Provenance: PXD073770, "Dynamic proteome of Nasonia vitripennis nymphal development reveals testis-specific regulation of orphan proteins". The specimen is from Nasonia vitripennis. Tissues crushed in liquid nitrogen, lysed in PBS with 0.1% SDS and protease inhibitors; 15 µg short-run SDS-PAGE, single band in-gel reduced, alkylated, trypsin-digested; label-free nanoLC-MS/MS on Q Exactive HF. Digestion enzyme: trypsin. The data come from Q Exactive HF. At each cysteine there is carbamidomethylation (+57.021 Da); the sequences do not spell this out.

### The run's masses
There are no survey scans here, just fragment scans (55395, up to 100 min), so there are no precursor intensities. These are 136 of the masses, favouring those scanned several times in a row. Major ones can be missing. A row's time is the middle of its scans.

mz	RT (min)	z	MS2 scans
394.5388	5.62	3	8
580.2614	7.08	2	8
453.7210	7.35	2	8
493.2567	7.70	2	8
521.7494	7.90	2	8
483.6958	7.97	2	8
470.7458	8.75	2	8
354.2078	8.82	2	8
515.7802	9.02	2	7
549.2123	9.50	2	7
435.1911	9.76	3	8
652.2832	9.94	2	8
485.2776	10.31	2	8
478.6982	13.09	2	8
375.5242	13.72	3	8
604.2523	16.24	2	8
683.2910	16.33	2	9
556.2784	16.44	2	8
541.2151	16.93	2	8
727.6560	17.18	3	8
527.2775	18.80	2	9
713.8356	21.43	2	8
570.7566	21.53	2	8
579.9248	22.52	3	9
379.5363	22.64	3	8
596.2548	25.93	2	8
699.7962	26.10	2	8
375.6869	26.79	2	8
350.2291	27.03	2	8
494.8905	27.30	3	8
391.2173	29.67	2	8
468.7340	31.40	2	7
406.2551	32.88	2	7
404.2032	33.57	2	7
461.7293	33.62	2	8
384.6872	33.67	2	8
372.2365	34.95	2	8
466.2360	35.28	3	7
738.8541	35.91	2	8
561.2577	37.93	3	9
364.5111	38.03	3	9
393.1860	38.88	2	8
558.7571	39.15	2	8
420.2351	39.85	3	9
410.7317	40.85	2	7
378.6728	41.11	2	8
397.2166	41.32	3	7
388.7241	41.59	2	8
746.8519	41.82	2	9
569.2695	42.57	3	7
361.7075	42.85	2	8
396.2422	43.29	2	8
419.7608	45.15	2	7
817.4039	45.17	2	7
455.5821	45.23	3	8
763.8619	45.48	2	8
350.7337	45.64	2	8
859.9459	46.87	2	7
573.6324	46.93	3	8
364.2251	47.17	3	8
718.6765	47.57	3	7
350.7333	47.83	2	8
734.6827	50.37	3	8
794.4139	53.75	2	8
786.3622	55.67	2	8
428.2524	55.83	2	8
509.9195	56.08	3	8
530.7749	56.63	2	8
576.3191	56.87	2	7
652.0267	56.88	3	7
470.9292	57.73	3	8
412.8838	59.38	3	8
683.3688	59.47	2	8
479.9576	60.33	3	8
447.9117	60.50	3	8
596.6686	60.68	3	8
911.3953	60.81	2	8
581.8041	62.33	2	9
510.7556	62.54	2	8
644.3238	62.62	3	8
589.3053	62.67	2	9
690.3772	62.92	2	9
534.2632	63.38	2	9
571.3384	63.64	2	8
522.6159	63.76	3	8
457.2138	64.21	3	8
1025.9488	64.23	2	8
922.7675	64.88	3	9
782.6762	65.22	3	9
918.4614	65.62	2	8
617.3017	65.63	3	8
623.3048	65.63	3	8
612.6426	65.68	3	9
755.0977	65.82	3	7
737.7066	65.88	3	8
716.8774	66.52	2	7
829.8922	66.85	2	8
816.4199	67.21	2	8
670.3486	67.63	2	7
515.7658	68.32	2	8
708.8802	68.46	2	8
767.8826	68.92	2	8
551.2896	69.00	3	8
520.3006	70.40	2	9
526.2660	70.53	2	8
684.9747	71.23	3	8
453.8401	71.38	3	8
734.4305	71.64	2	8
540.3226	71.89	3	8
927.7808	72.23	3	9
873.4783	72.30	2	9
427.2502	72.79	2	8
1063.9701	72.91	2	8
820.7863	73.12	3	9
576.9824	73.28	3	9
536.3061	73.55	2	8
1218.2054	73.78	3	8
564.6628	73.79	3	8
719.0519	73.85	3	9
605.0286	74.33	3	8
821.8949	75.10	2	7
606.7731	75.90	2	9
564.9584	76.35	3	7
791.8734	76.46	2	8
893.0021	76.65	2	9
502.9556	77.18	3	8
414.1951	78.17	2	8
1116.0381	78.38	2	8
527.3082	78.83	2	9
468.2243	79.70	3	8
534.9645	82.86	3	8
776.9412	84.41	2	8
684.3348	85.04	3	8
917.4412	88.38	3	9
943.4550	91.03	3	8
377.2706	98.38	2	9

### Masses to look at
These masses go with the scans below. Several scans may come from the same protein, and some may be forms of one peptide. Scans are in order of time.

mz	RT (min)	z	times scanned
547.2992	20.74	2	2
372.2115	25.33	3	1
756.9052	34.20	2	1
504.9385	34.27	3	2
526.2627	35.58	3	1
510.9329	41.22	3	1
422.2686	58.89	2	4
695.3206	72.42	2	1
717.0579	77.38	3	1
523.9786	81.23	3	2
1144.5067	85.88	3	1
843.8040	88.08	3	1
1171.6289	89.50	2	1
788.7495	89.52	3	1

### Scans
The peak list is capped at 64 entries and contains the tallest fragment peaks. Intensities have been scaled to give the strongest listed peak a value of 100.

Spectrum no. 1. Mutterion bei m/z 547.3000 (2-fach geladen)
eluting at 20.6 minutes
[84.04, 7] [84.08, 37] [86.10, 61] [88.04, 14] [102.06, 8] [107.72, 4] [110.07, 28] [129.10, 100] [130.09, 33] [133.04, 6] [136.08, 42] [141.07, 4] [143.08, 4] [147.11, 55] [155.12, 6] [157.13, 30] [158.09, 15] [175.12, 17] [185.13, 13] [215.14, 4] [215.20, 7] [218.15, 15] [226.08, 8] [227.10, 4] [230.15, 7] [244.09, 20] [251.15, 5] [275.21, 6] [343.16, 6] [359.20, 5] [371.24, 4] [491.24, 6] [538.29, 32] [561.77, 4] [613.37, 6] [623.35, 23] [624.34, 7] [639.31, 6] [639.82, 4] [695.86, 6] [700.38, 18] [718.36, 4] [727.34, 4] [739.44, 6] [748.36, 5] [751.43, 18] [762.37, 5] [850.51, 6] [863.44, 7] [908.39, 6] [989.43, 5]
Fragment annotation: 147.11 is y(1) +K, 218.15 is y(2) +A, 751.43 is y(6), 850.51 is y(7) +V, 244.09 is b(2) +EN, 343.16 is b(3) +V, 129.10 is y(1)-H2O, 130.09 is y(1)-NH3, 226.08 is b(2)-H2O, 102.06 is a(1), 538.29 is precursor-H2O^2+, 157.13 is IA-CO internal, 185.13 is IA internal, 84.04 is imm(E-H2O), 84.08 is imm(K-NH3), 86.10 is imm(L/I), 136.08 is imm(Y)
What it could be:
1. ENVKYEIAK, probability 99%
From: Uncharacterized protein (A0A7M7TAM1)

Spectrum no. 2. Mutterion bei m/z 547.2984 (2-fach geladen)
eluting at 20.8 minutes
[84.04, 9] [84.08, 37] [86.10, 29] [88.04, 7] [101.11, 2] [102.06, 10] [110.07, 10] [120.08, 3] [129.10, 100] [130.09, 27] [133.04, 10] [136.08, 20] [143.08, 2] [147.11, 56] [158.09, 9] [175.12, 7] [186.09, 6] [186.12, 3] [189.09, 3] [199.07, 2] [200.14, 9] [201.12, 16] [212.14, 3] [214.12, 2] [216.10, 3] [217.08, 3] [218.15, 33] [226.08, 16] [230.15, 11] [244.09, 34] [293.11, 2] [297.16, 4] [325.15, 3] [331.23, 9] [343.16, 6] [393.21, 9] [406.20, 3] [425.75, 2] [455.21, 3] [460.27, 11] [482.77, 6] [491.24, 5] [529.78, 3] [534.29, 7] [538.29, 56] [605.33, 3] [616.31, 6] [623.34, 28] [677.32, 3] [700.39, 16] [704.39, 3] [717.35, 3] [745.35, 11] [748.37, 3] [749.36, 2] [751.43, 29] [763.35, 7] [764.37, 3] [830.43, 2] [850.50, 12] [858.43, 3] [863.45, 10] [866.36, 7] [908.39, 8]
Same precursor as scan 1 and at about the same time. Recurring here: scan 1's b(2), b(3), y(1), y(2), y(6) and y(7).
Fragment annotation: 147.11 is y(1) +K, 218.15 is y(2) +A, 331.23 is y(3) +I, 460.27 is y(4) +E, 623.34 is y(5) +Y, 751.43 is y(6) +K, 850.50 is y(7) +V, 425.75 is y(7)^2+, 482.77 is y(8)^2+ +N, 244.09 is b(2) +EN, 343.16 is b(3) +V, 763.35 is b(6) +KYE, 129.10 is y(1)-H2O, 130.09 is y(1)-NH3, 200.14 is y(2)-H2O, 201.12 is y(2)-NH3, 605.33 is y(5)-H2O, 226.08 is b(2)-H2O, 325.15 is b(3)-H2O, 616.31 is b(5)-H2O, 745.35 is b(6)-H2O, 858.43 is b(7)-H2O, 102.06 is a(1), 216.10 is a(2), 538.29 is precursor-H2O^2+, 186.12 is NV-CO internal, 214.12 is NV internal, 293.11 is YE internal, 406.20 is YEI internal, 534.29 is KYEI internal, 84.04 is imm(E-H2O), 84.08 is imm(K-NH3), 86.10 is imm(L/I), 101.11 is imm(K), 136.08 is imm(Y)
What it could be:
1. ENVKYEIAK, probability 99%
From: Uncharacterized protein (A0A7M7TAM1)

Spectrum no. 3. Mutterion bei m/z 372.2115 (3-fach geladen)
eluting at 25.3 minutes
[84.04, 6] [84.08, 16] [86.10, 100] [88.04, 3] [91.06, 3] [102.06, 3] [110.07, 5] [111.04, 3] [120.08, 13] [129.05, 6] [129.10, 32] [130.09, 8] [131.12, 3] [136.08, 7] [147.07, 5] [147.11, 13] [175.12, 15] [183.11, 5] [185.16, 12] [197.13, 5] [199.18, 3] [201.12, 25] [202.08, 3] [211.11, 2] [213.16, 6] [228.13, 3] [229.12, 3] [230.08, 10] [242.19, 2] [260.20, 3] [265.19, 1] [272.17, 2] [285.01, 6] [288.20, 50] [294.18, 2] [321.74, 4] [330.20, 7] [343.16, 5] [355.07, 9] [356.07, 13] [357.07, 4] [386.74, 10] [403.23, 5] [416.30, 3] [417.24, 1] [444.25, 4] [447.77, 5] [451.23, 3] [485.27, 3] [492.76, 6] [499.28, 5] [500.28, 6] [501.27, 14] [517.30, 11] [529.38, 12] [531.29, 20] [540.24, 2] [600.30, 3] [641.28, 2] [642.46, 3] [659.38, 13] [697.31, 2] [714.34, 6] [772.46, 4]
Fragment annotation: 175.12 is y(1) +R, 288.20 is y(2) +L, 403.23 is y(3) +D, 531.29 is y(4) +Q, 659.38 is y(5) +K, 330.20 is y(5)^2+, 772.46 is y(6) +L, 386.74 is y(6)^2+, 444.25 is y(7)^2+ +D, 501.27 is y(8)^2+ +N, 228.13 is b(2) +IN, 343.16 is b(3) +D, 492.76 is y(8)-NH3^2+, 211.11 is b(2)-NH3, 201.12 is DL-CO internal, 202.08 is ND-CO internal, 229.12 is DL internal, 230.08 is ND internal, 242.19 is LK internal, 84.04 is imm(Q-NH3), 84.08 is imm(K-NH3), 86.10 is imm(L/I), 88.04 is imm(D)
What it could be:
1. INDLKQDLR, probability 99%
From: Uncharacterized protein (A0A7M7TAM1)

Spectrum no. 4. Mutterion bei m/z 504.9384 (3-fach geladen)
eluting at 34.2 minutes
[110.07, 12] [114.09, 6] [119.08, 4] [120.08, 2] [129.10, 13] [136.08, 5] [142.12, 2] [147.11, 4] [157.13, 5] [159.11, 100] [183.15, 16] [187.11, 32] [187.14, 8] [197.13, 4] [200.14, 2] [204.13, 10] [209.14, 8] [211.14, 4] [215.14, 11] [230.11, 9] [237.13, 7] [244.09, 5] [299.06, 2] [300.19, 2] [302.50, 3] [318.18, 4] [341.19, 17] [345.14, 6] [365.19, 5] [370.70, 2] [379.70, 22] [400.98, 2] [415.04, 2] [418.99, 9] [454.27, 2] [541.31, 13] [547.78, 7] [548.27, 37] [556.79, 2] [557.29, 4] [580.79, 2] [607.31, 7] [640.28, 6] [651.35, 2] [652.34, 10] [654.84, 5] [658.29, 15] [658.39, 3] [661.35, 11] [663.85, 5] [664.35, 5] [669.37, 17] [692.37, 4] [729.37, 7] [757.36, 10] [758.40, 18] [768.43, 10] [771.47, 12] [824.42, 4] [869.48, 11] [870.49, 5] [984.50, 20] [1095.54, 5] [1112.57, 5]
Fragment annotation: 147.11 is y(1) +K, 204.13 is y(2) +G, 341.19 is y(3) +H, 454.27 is y(4) +I, 541.31 is y(5) +S, 669.37 is y(6) +Q, 768.43 is y(7) +V, 869.48 is y(8) +T, 984.50 is y(9) +D, 1112.57 is y(10) +Q, 556.79 is y(10)^2+, 607.31 is y(11)^2+ +T, 663.85 is y(12)^2+ +L, 187.11 is b(2) +SV, 300.19 is b(3) +L, 129.10 is y(1)-H2O, 651.35 is y(6)-H2O, 652.34 is y(6)-NH3, 1095.54 is y(10)-NH3, 547.78 is y(10)-H2O^2+, 548.27 is y(10)-NH3^2+, 654.84 is y(12)-H2O^2+, 159.11 is a(2), 187.14 is LT-CO internal, 197.13 is LT-H2O internal, 215.14 is LT internal, 230.11 is TQ internal, 244.09 is QD internal, 345.14 is TQD internal, 110.07 is imm(H), 664.35 is y(12)^2+ isotope
What it could be:
1. SVLTQDTVQSIHGK, probability 99%
From: Uncharacterized protein (A0A7M7TAM1)
Probable second peptide in the scan: ATHGFSGVPITENGK [z=3] - 318.18 is y(3), 658.29 is b(7), 661.35 is y(6), 757.36 is b(8), 758.40 is y(7)

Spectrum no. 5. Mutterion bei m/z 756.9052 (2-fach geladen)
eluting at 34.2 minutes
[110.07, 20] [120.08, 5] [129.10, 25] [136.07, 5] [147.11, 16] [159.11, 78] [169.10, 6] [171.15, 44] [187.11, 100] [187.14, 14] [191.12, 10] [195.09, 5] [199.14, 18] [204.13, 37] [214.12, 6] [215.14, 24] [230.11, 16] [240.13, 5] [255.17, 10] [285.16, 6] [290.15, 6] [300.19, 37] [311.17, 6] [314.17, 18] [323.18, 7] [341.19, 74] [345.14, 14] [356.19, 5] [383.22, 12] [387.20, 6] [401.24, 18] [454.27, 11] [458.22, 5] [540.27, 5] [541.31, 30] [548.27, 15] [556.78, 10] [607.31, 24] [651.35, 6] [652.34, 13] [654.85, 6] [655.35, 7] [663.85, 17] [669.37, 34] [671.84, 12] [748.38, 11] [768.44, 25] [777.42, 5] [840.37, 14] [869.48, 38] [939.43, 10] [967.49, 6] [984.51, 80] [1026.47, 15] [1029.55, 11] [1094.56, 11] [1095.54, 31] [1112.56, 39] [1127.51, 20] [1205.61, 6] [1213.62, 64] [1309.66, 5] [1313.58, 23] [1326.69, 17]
Same neutral mass as scan 4, at another charge and at about the same time. The peaks in common include scan 4's y(6), y(7), y(8), y(9), y(10), y(10)^2+, y(11)^2+ and y(12)^2+.
Fragment annotation: 147.11 is y(1) +K, 204.13 is y(2) +G, 341.19 is y(3) +H, 454.27 is y(4) +I, 541.31 is y(5) +S, 669.37 is y(6) +Q, 768.44 is y(7) +V, 869.48 is y(8) +T, 984.51 is y(9) +D, 1112.56 is y(10) +Q, 556.78 is y(10)^2+, 1213.62 is y(11) +T, 607.31 is y(11)^2+, 1326.69 is y(12) +L, 663.85 is y(12)^2+, 187.11 is b(2) +SV, 300.19 is b(3) +L, 401.24 is b(4) +T, 1309.66 is b(12), 655.35 is b(12)^2+, 129.10 is y(1)-H2O, 323.18 is y(3)-H2O, 651.35 is y(6)-H2O, 652.34 is y(6)-NH3, 967.49 is y(9)-NH3, 1094.56 is y(10)-H2O, 1095.54 is y(10)-NH3, 548.27 is y(10)-NH3^2+, 654.85 is y(12)-H2O^2+, 169.10 is b(2)-H2O, 383.22 is b(4)-H2O, 159.11 is a(2), 748.38 is precursor-NH3^2+, 187.14 is LT-CO internal, 195.09 is HG internal, 215.14 is LT internal, 230.11 is TQ internal, 345.14 is TQD internal, 458.22 is LTQD internal, 110.07 is imm(H)
What it could be:
1. SVLTQDTVQSIHGK, probability 99%
From: Uncharacterized protein (A0A7M7TAM1)
Probable second peptide in the scan: VVDATSVNDATYEK [z=2] - 199.14 is b(2), 314.17 is b(3), 540.27 is y(4), 840.37 is y(7), 1026.47 is y(9), 1127.51 is y(10), 1313.58 is y(12)

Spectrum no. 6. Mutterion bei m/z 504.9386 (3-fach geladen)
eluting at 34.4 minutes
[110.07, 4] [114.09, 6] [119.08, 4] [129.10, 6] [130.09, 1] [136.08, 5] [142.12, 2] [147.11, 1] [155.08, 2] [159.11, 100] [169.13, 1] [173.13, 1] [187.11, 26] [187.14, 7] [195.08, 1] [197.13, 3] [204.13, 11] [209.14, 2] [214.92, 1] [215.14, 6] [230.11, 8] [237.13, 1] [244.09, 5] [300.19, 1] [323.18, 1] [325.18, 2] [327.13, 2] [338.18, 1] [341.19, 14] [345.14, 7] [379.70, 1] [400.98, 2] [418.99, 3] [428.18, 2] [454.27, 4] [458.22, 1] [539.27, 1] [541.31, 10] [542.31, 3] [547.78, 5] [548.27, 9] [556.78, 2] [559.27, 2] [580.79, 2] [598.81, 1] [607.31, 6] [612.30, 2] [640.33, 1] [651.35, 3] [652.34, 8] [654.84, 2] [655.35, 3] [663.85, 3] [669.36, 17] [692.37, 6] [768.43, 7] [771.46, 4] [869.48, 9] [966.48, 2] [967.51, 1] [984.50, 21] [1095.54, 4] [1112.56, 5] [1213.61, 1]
The same precursor as scan 4 and at about the same time. Recurring here: that scan's y(6), y(7), y(8), y(9), y(10), y(10)^2+, y(11)^2+ and y(12)^2+.
Fragment annotation: 147.11 is y(1) +K, 204.13 is y(2) +G, 341.19 is y(3) +H, 454.27 is y(4) +I, 541.31 is y(5) +S, 669.36 is y(6) +Q, 768.43 is y(7) +V, 869.48 is y(8) +T, 984.50 is y(9) +D, 1112.56 is y(10) +Q, 556.78 is y(10)^2+, 1213.61 is y(11) +T, 607.31 is y(11)^2+, 663.85 is y(12)^2+ +L, 187.11 is b(2) +SV, 300.19 is b(3) +L, 655.35 is b(12)^2+, 129.10 is y(1)-H2O, 130.09 is y(1)-NH3, 323.18 is y(3)-H2O, 651.35 is y(6)-H2O, 652.34 is y(6)-NH3, 966.48 is y(9)-H2O, 1095.54 is y(10)-NH3, 547.78 is y(10)-H2O^2+, 548.27 is y(10)-NH3^2+, 654.84 is y(12)-H2O^2+, 159.11 is a(2), 187.14 is LT-CO internal, 197.13 is LT-H2O internal, 215.14 is LT internal, 230.11 is TQ internal, 244.09 is QD internal, 327.13 is TQD-H2O internal, 338.18 is SIH internal, 345.14 is TQD internal, 458.22 is LTQD internal, 110.07 is imm(H)
What it could be:
1. SVLTQDTVQSIHGK, probability 99%
From: Uncharacterized protein (A0A7M7TAM1)

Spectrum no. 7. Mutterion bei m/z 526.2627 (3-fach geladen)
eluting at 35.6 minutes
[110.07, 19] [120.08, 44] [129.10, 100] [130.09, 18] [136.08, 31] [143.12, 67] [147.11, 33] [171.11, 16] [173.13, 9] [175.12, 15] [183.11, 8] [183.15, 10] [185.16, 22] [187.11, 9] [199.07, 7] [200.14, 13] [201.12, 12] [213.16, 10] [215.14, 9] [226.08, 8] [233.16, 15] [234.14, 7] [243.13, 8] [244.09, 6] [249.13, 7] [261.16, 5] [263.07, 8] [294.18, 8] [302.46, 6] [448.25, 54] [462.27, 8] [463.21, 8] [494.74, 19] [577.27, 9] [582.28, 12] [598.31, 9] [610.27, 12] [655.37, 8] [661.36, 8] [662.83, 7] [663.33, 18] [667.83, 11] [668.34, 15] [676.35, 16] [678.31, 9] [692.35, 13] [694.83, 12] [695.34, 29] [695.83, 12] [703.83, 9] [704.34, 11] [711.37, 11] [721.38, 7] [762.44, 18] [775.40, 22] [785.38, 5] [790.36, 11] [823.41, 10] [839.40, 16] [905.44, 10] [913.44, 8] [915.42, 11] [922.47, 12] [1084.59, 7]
Fragment annotation: 147.11 is y(1) +K, 234.14 is y(2) +S, 785.38 is y(6), 913.44 is y(7) +Q, 703.83 is y(11)^2+, 171.11 is b(2) +AV, 129.10 is y(1)-H2O, 130.09 is y(1)-NH3, 721.38 is y(6)-CH4SO, 694.83 is y(11)-H2O^2+, 143.12 is a(2), 110.07 is imm(H), 136.08 is imm(Y), 704.34 is y(11)^2+ isotope
What it could be:
1. AVQDHIQLQM(ox)YSK, probability 90%
From: Elongation factor Tu (100121273, A0A7M7H1V9)

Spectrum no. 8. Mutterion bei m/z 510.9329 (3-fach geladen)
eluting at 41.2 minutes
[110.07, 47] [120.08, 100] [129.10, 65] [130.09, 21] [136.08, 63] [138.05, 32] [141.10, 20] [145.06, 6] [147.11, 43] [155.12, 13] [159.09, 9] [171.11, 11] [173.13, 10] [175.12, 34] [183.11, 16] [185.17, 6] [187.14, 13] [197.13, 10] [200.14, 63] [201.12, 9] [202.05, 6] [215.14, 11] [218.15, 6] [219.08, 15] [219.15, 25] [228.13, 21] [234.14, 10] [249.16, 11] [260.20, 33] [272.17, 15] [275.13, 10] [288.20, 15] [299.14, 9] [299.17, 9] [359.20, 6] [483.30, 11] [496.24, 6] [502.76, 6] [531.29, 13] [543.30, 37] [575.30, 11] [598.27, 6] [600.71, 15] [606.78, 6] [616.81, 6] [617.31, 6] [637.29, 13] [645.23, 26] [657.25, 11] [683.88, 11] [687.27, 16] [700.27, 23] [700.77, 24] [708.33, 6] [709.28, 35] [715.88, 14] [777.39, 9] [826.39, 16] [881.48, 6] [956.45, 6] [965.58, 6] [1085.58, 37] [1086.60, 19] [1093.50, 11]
Fragment annotation: 147.11 is y(1) +K, 260.20 is y(2) +L, 1085.58 is y(10), 543.30 is y(10)^2+, 616.81 is y(11)^2+ +M(ox), 228.13 is b(2) +NL, 299.17 is b(3) +A, 129.10 is y(1)-H2O, 130.09 is y(1)-NH3, 200.14 is a(2)
What it could be:
1. NLAM(ox)PGEDAKLDLK, probability 90%
From: Elongation factor Tu (100121273, A0A7M7H1V9)

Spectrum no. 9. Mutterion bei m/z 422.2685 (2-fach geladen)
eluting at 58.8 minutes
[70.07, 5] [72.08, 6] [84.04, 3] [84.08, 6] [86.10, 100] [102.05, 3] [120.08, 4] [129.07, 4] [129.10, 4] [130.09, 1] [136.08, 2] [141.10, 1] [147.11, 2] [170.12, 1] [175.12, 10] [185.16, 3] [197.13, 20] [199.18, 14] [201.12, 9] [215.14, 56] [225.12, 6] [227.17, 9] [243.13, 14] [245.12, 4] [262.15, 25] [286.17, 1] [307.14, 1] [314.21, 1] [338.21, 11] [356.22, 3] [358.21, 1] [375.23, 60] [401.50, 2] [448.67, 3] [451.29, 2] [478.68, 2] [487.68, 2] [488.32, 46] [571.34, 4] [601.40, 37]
Fragment annotation: 175.12 is y(1) +R, 262.15 is y(2) +S, 375.23 is y(3) +L, 488.32 is y(4) +L, 601.40 is y(5) +L, 243.13 is b(2) +EI, 356.22 is b(3) +L, 245.12 is y(2)-NH3, 358.21 is y(3)-NH3, 225.12 is b(2)-H2O, 338.21 is b(3)-H2O, 451.29 is b(4)-H2O, 102.05 is a(1), 215.14 is a(2), 199.18 is IL-CO internal, 201.12 is LS internal, 227.17 is IL internal, 314.21 is LLS internal, 84.04 is imm(E-H2O), 86.10 is imm(L/I)
What it could be:
1. EILLLSR, probability 99%
From: Uncharacterized protein (A0A7M7TAM1)

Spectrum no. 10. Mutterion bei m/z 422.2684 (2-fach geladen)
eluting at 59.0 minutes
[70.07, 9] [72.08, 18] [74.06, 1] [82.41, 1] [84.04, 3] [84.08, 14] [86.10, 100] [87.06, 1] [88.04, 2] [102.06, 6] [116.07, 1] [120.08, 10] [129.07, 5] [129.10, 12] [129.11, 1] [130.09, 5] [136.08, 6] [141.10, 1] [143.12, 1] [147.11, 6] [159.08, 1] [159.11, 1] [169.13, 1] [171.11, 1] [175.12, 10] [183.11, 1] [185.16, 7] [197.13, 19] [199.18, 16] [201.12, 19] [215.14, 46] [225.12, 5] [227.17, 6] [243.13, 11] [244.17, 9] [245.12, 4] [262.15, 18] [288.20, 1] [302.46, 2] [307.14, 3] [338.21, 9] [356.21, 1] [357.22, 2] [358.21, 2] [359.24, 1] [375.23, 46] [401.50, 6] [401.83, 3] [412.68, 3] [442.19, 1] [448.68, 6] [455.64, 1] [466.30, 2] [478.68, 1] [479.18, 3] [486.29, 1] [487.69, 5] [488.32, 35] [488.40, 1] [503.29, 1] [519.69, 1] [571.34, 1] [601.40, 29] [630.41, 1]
The same precursor as scan 9 and at about the same time. Recurring here: scan 9's b(2), b(3), y(1), y(2), y(3), y(4) and y(5).
Fragment annotation: 175.12 is y(1) +R, 262.15 is y(2) +S, 375.23 is y(3) +L, 488.32 is y(4) +L, 601.40 is y(5) +L, 243.13 is b(2) +EI, 356.21 is b(3) +L, 245.12 is y(2)-NH3, 357.22 is y(3)-H2O, 358.21 is y(3)-NH3, 225.12 is b(2)-H2O, 338.21 is b(3)-H2O, 102.06 is a(1), 215.14 is a(2), 183.11 is LS-H2O internal, 199.18 is IL-CO internal, 201.12 is LS internal, 227.17 is IL internal, 84.04 is imm(E-H2O), 86.10 is imm(L/I), 129.11 is imm(R)
What it could be:
1. EILLLSR, probability 98%
From: Uncharacterized protein (A0A7M7TAM1)

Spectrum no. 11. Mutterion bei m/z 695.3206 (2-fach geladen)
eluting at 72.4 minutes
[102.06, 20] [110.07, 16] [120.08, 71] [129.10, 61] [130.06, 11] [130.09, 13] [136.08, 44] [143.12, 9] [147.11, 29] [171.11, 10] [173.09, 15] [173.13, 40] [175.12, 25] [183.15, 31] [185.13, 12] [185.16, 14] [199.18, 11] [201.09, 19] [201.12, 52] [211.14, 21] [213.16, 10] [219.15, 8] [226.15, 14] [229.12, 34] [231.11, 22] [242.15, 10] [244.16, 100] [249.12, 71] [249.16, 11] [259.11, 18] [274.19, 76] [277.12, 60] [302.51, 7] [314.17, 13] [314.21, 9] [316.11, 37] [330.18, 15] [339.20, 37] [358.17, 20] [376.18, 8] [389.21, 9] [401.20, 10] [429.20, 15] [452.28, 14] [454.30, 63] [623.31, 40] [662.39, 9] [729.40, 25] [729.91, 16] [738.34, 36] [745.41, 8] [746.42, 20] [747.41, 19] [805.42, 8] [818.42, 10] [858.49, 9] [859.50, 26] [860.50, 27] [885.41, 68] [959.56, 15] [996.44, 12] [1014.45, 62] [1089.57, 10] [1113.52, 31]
Fragment annotation: 175.12 is y(1) +R, 274.19 is y(2) +V, 389.21 is y(3) +D, 623.31 is y(5) +YA, 738.34 is y(6) +D, 885.41 is y(7) +F, 1014.45 is y(8) +E, 1113.52 is y(9) +V, 277.12 is b(2) +EF, 376.18 is b(3) +V, 996.44 is y(8)-H2O, 259.11 is b(2)-H2O, 358.17 is b(3)-H2O, 102.06 is a(1), 249.12 is a(2), 201.12 is VE-CO internal, 229.12 is VE internal, 120.08 is imm(F), 136.08 is imm(Y)
What it could be:
1. EFVEFDYADVR, probability 99%
From: CHK kinase-like domain-containing protein (100121934, A0A7M7G6M3)

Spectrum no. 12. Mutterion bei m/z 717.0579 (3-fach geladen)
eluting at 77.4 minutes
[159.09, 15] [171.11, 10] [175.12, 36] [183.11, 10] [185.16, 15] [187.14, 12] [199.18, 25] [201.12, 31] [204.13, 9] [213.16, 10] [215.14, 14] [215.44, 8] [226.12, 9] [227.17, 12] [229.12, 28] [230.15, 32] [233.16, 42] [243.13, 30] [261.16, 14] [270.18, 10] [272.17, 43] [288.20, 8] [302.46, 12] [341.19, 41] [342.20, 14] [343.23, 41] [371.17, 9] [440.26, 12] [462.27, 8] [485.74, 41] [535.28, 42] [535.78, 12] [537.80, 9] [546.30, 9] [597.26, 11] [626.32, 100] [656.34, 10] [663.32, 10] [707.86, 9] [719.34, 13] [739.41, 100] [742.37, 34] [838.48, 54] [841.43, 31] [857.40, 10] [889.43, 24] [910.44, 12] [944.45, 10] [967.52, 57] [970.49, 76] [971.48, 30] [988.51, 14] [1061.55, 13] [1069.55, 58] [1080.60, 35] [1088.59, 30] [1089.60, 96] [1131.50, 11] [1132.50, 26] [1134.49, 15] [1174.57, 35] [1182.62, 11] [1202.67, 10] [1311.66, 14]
Fragment annotation: 204.13 is y(2) +GK, 341.19 is y(3) +H, 440.26 is y(4) +V, 626.32 is y(6) +GE, 739.41 is y(7) +I, 838.48 is y(8) +V, 967.52 is y(9) +E, 1080.60 is y(10) +L, 171.11 is b(2) +GL, 742.37 is b(7), 841.43 is b(8) +V, 970.49 is b(9) +E, 485.74 is b(9)^2+, 1069.55 is b(10) +V, 535.28 is b(10)^2+, 1182.62 is b(11) +L, 1311.66 is b(12) +E, 656.34 is b(12)^2+, 185.16 is VL-CO internal, 201.12 is VE-CO internal, 213.16 is VL internal, 215.14 is LE-CO internal, 229.12 is VE internal, 243.13 is LE internal, 270.18 is VIG internal, 342.20 is EVL internal
What it could be:
1. GLNKEEAVEVLEVIGEVHGK, probability 99%
From: CHK kinase-like domain-containing protein (100121934, A0A7M7G6M3)

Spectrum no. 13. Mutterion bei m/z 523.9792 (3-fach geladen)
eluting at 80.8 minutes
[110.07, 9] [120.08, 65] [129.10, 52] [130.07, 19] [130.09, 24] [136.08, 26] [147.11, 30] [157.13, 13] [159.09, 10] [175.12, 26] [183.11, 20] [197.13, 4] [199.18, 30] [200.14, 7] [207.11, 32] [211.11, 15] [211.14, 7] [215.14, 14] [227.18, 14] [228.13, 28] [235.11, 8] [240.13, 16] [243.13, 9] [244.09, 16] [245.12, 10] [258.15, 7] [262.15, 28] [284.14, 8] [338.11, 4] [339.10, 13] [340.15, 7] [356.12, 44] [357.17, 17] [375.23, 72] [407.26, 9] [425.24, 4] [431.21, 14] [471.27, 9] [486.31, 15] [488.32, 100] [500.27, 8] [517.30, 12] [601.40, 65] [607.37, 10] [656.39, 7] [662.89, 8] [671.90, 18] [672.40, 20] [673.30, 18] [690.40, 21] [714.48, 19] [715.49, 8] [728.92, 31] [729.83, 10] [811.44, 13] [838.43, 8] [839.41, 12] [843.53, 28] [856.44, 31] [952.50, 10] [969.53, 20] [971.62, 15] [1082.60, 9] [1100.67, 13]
Compared with scan 9, the neutral mass is about 726.39 Da heavier. Shared peaks include that scan's y(1), y(2), y(3), y(4) and y(5). Moved by the same mass: that scan's b(2) to 969.53 (b(8) here), b(3) to 1082.60 (b(9) here).
Fragment annotation: 175.12 is y(1) +R, 262.15 is y(2) +S, 375.23 is y(3) +L, 488.32 is y(4) +L, 601.40 is y(5) +L, 714.48 is y(6) +I, 843.53 is y(7) +E, 971.62 is y(8) +K, 1100.67 is y(9) +E, 607.37 is y(10)^2+ +L, 671.90 is y(11)^2+ +E, 728.92 is y(12)^2+ +N, 228.13 is b(2) +LN, 357.17 is b(3) +E, 856.44 is b(7), 969.53 is b(8) +I, 1082.60 is b(9) +L, 245.12 is y(2)-NH3, 662.89 is y(11)-H2O^2+, 211.11 is b(2)-NH3, 340.15 is b(3)-NH3, 838.43 is b(7)-H2O, 839.41 is b(7)-NH3, 952.50 is b(8)-NH3, 200.14 is a(2), 199.18 is IL-CO internal, 215.14 is EL-CO internal, 227.18 is IL internal, 240.13 is EK-H2O internal, 243.13 is EL internal, 244.09 is NE internal, 258.15 is EK internal, 500.27 is ELEK internal, 672.40 is y(11)^2+ isotope
What it could be:
1. LNELEKEILLLSR, probability 99%
From: Uncharacterized protein (A0A7M7TAM1)

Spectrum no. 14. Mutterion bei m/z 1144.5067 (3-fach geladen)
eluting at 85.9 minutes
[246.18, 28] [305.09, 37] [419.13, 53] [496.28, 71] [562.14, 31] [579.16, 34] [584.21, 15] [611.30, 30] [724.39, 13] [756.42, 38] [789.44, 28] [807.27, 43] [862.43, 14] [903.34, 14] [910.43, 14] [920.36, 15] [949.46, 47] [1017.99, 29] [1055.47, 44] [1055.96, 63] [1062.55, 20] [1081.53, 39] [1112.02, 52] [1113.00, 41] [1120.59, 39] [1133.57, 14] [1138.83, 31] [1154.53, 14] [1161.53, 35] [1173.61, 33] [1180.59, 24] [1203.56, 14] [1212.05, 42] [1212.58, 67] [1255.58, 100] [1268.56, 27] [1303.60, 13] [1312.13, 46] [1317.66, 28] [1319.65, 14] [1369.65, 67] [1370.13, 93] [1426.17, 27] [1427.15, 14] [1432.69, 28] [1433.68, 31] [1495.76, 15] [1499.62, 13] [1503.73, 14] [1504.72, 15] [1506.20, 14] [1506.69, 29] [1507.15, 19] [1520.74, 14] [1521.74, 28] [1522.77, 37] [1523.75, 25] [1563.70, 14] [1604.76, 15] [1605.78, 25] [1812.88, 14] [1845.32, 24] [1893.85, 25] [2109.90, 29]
Fragment annotation: 246.18 is y(2) +VK, 496.28 is y(4) +SY, 611.30 is y(5) +D, 724.39 is y(6) +L, 1081.53 is y(9) +DEL, 1180.59 is y(10) +V, 1317.66 is y(11) +H, 1432.69 is y(12) +D, 1503.73 is y(13) +A, 1604.76 is y(14) +T, 1893.85 is y(16) +CE, 2109.90 is y(18) +SE, 1055.47 is y(18)^2+, 1112.02 is y(19)^2+ +L, 1161.53 is y(20)^2+ +V, 1212.05 is y(21)^2+ +T, 1255.58 is y(22)^2+ +S, 1312.13 is y(23)^2+ +L, 1369.65 is y(24)^2+ +D, 1426.17 is y(25)^2+ +L, 1506.20 is y(26)^2+ +C, 305.09 is b(3) +CGS, 419.13 is b(4) +N, 579.16 is b(5) +C, 807.27 is b(7) +LD, 920.36 is b(8) +L, 1203.56 is y(21)-NH3^2+, 1303.60 is y(23)-NH3^2+, 562.14 is b(5)-NH3, 903.34 is b(8)-NH3, 1504.72 is y(13) isotope, 1506.69 is y(26)^2+ isotope
What it could be:
1. CGSNCLDLSTVLSECETADHVDELLDSYVK as its M+2 isotope, probability 99%
From: CHK kinase-like domain-containing protein (100121934, A0A7M7G6M3)

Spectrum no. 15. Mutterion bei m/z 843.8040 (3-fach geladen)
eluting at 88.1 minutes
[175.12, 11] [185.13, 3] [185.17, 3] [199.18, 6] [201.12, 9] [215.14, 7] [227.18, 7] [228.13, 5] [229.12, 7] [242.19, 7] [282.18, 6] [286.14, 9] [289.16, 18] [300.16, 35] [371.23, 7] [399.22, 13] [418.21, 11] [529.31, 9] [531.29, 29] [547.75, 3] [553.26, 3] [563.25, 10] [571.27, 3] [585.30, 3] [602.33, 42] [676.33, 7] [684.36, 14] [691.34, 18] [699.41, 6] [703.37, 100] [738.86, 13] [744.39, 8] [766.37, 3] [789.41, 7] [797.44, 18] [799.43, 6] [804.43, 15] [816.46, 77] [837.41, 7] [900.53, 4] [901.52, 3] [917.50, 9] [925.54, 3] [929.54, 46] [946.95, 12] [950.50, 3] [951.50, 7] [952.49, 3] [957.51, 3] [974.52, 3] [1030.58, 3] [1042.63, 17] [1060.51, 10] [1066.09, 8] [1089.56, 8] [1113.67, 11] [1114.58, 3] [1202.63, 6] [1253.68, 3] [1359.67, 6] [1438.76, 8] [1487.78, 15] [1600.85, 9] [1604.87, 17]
Fragment annotation: 175.12 is y(1) +R, 289.16 is y(2) +N, 418.21 is y(3) +E, 531.29 is y(4) +I, 602.33 is y(5) +A, 703.37 is y(6) +T, 816.46 is y(7) +I, 929.54 is y(8) +L, 1042.63 is y(9) +L, 1113.67 is y(10) +A, 1604.87 is y(15), 1066.09 is y(20)^2+, 300.16 is b(3) +ADL, 399.22 is b(4) +V, 571.27 is b(6) +DG, 684.36 is b(7) +L, 797.44 is b(8) +L, 925.54 is b(9) +K, 1253.68 is b(13), 1487.78 is b(15) +YA, 744.39 is b(15)^2+, 1600.85 is b(16) +L, 585.30 is y(5)-NH3, 799.43 is y(7)-NH3, 553.26 is b(6)-H2O, 371.23 is a(4), 185.13 is AL internal, 199.18 is LL-CO internal, 201.12 is DL-CO internal, 215.14 is IT internal, 227.18 is LL internal, 229.12 is DL internal, 242.19 is LK internal, 286.14 is DGL internal, 563.25 is PGSSYA internal
What it could be:
1. ADLVDGLLKPGSSYALLITAIENR, probability 99%
From: CHK kinase-like domain-containing protein (100121934, A0A7M7G6M3)

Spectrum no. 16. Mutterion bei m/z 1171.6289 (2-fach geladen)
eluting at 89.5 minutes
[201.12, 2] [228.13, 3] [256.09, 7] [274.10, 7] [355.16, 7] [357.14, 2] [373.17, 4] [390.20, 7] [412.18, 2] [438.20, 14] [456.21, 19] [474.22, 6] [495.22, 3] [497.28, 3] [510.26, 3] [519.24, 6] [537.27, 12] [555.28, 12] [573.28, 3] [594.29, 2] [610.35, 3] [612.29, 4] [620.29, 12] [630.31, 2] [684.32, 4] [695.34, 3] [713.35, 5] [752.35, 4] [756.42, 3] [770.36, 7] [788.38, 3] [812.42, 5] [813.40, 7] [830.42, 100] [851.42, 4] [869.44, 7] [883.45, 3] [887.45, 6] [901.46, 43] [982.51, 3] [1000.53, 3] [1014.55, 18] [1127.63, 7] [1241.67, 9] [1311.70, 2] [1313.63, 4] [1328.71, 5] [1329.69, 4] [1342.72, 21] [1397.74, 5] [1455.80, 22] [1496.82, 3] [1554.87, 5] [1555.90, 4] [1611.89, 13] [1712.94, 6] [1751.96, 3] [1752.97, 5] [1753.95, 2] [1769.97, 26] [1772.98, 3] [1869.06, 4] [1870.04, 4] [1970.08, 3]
Fragment annotation: 390.20 is y(3) +NEK, 519.24 is y(4) +E, 620.29 is y(5) +T, 830.42 is y(7) +PL, 901.46 is y(8) +A, 1014.55 is y(9) +L, 1127.63 is y(10) +L, 1241.67 is y(11) +N, 1342.72 is y(12) +T, 1455.80 is y(13) +I, 1554.87 is y(14) +V, 1611.89 is y(15) +G, 1712.94 is y(16) +T, 1769.97 is y(17) +G, 1970.08 is y(19) +TV, 274.10 is b(3) +DGT, 373.17 is b(4) +V, 474.22 is b(5) +T, 573.28 is b(6) +V, 630.31 is b(7) +G, 788.38 is b(9) +TG, 887.45 is b(10) +V, 1000.53 is b(11) +I, 1328.71 is b(14) +TNL, 812.42 is y(7)-H2O, 813.40 is y(7)-NH3, 883.45 is y(8)-H2O, 1751.96 is y(17)-H2O, 256.09 is b(3)-H2O, 355.16 is b(4)-H2O, 456.21 is b(5)-H2O, 555.28 is b(6)-H2O, 612.29 is b(7)-H2O, 713.35 is b(8)-H2O, 770.36 is b(9)-H2O, 869.44 is b(10)-H2O, 982.51 is b(11)-H2O, 201.12 is TV internal, 228.13 is NL internal, 684.32 is PLTENE internal, 1752.97 is y(17)-H2O isotope
What it could be:
1. DGTVTVGTGVITNLLAPLTENEK, probability 99%
From: Elongation factor Tu (100121273, A0A7M7H1V9)

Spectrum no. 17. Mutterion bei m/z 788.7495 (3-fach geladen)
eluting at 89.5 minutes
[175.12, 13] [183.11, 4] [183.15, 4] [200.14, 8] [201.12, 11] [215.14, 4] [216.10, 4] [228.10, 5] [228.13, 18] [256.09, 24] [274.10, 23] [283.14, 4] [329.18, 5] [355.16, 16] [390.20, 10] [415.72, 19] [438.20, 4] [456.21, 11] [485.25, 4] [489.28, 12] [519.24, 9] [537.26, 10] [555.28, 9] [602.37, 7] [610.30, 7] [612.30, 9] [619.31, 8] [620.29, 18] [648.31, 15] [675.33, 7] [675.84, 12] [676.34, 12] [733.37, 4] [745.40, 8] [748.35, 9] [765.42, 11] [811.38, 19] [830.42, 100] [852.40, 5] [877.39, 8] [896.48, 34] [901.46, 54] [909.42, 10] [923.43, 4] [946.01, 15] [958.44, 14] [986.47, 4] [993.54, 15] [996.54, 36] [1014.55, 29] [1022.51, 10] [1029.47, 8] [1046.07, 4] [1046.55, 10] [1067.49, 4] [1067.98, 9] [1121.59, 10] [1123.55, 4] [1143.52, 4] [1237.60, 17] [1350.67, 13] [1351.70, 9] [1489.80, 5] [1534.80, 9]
Fragment annotation: nothing assigned
What it could be: no peptide assigned

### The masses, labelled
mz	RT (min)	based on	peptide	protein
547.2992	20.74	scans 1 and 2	ENVKYEIAK	Uncharacterized protein (A0A7M7TAM1)
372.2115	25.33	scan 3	INDLKQDLR	Uncharacterized protein (A0A7M7TAM1)
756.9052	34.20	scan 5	SVLTQDTVQSIHGK	Uncharacterized protein (A0A7M7TAM1)
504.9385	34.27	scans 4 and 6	SVLTQDTVQSIHGK	Uncharacterized protein (A0A7M7TAM1)
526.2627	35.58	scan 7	AVQDHIQLQM(ox)YSK	Elongation factor Tu (A0A7M7H1V9)
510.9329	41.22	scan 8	NLAM(ox)PGEDAKLDLK	Elongation factor Tu (A0A7M7H1V9)
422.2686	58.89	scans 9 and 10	EILLLSR	Uncharacterized protein (A0A7M7TAM1)
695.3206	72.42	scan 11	EFVEFDYADVR	CHK kinase-like domain-containing protein (A0A7M7G6M3)
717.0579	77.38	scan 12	GLNKEEAVEVLEVIGEVHGK	CHK kinase-like domain-containing protein (A0A7M7G6M3)
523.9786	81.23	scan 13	LNELEKEILLLSR	Uncharacterized protein (A0A7M7TAM1)
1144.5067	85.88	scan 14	CGSNCLDLSTVLSECETADHVDELLDSYVK as its M+2 isotope	CHK kinase-like domain-containing protein (A0A7M7G6M3)
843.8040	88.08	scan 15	ADLVDGLLKPGSSYALLITAIENR	CHK kinase-like domain-containing protein (A0A7M7G6M3)
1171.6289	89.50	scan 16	DGTVTVGTGVITNLLAPLTENEK	Elongation factor Tu (A0A7M7H1V9)
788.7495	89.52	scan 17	no label	-

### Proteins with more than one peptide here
- Scans 1, 2, 3, 4, 5, 6, 9, 10 and 13: 5 peptides of Uncharacterized protein (A0A7M7TAM1). These scans cover residues 50-72, 123-135 and 138-146 of its 167 residues.
- Scans 7, 8 and 16: 3 peptides of Elongation factor Tu (100121273, A0A7M7H1V9). These scans cover residues 374-386, 400-413 and 430-452 of its 472 residues.
- Scans 11, 12, 14 and 15: 4 peptides of CHK kinase-like domain-containing protein (100121934, A0A7M7G6M3). These scans cover residues 33-43, 144-163, 277-306 and 318-341 of its 354 residues.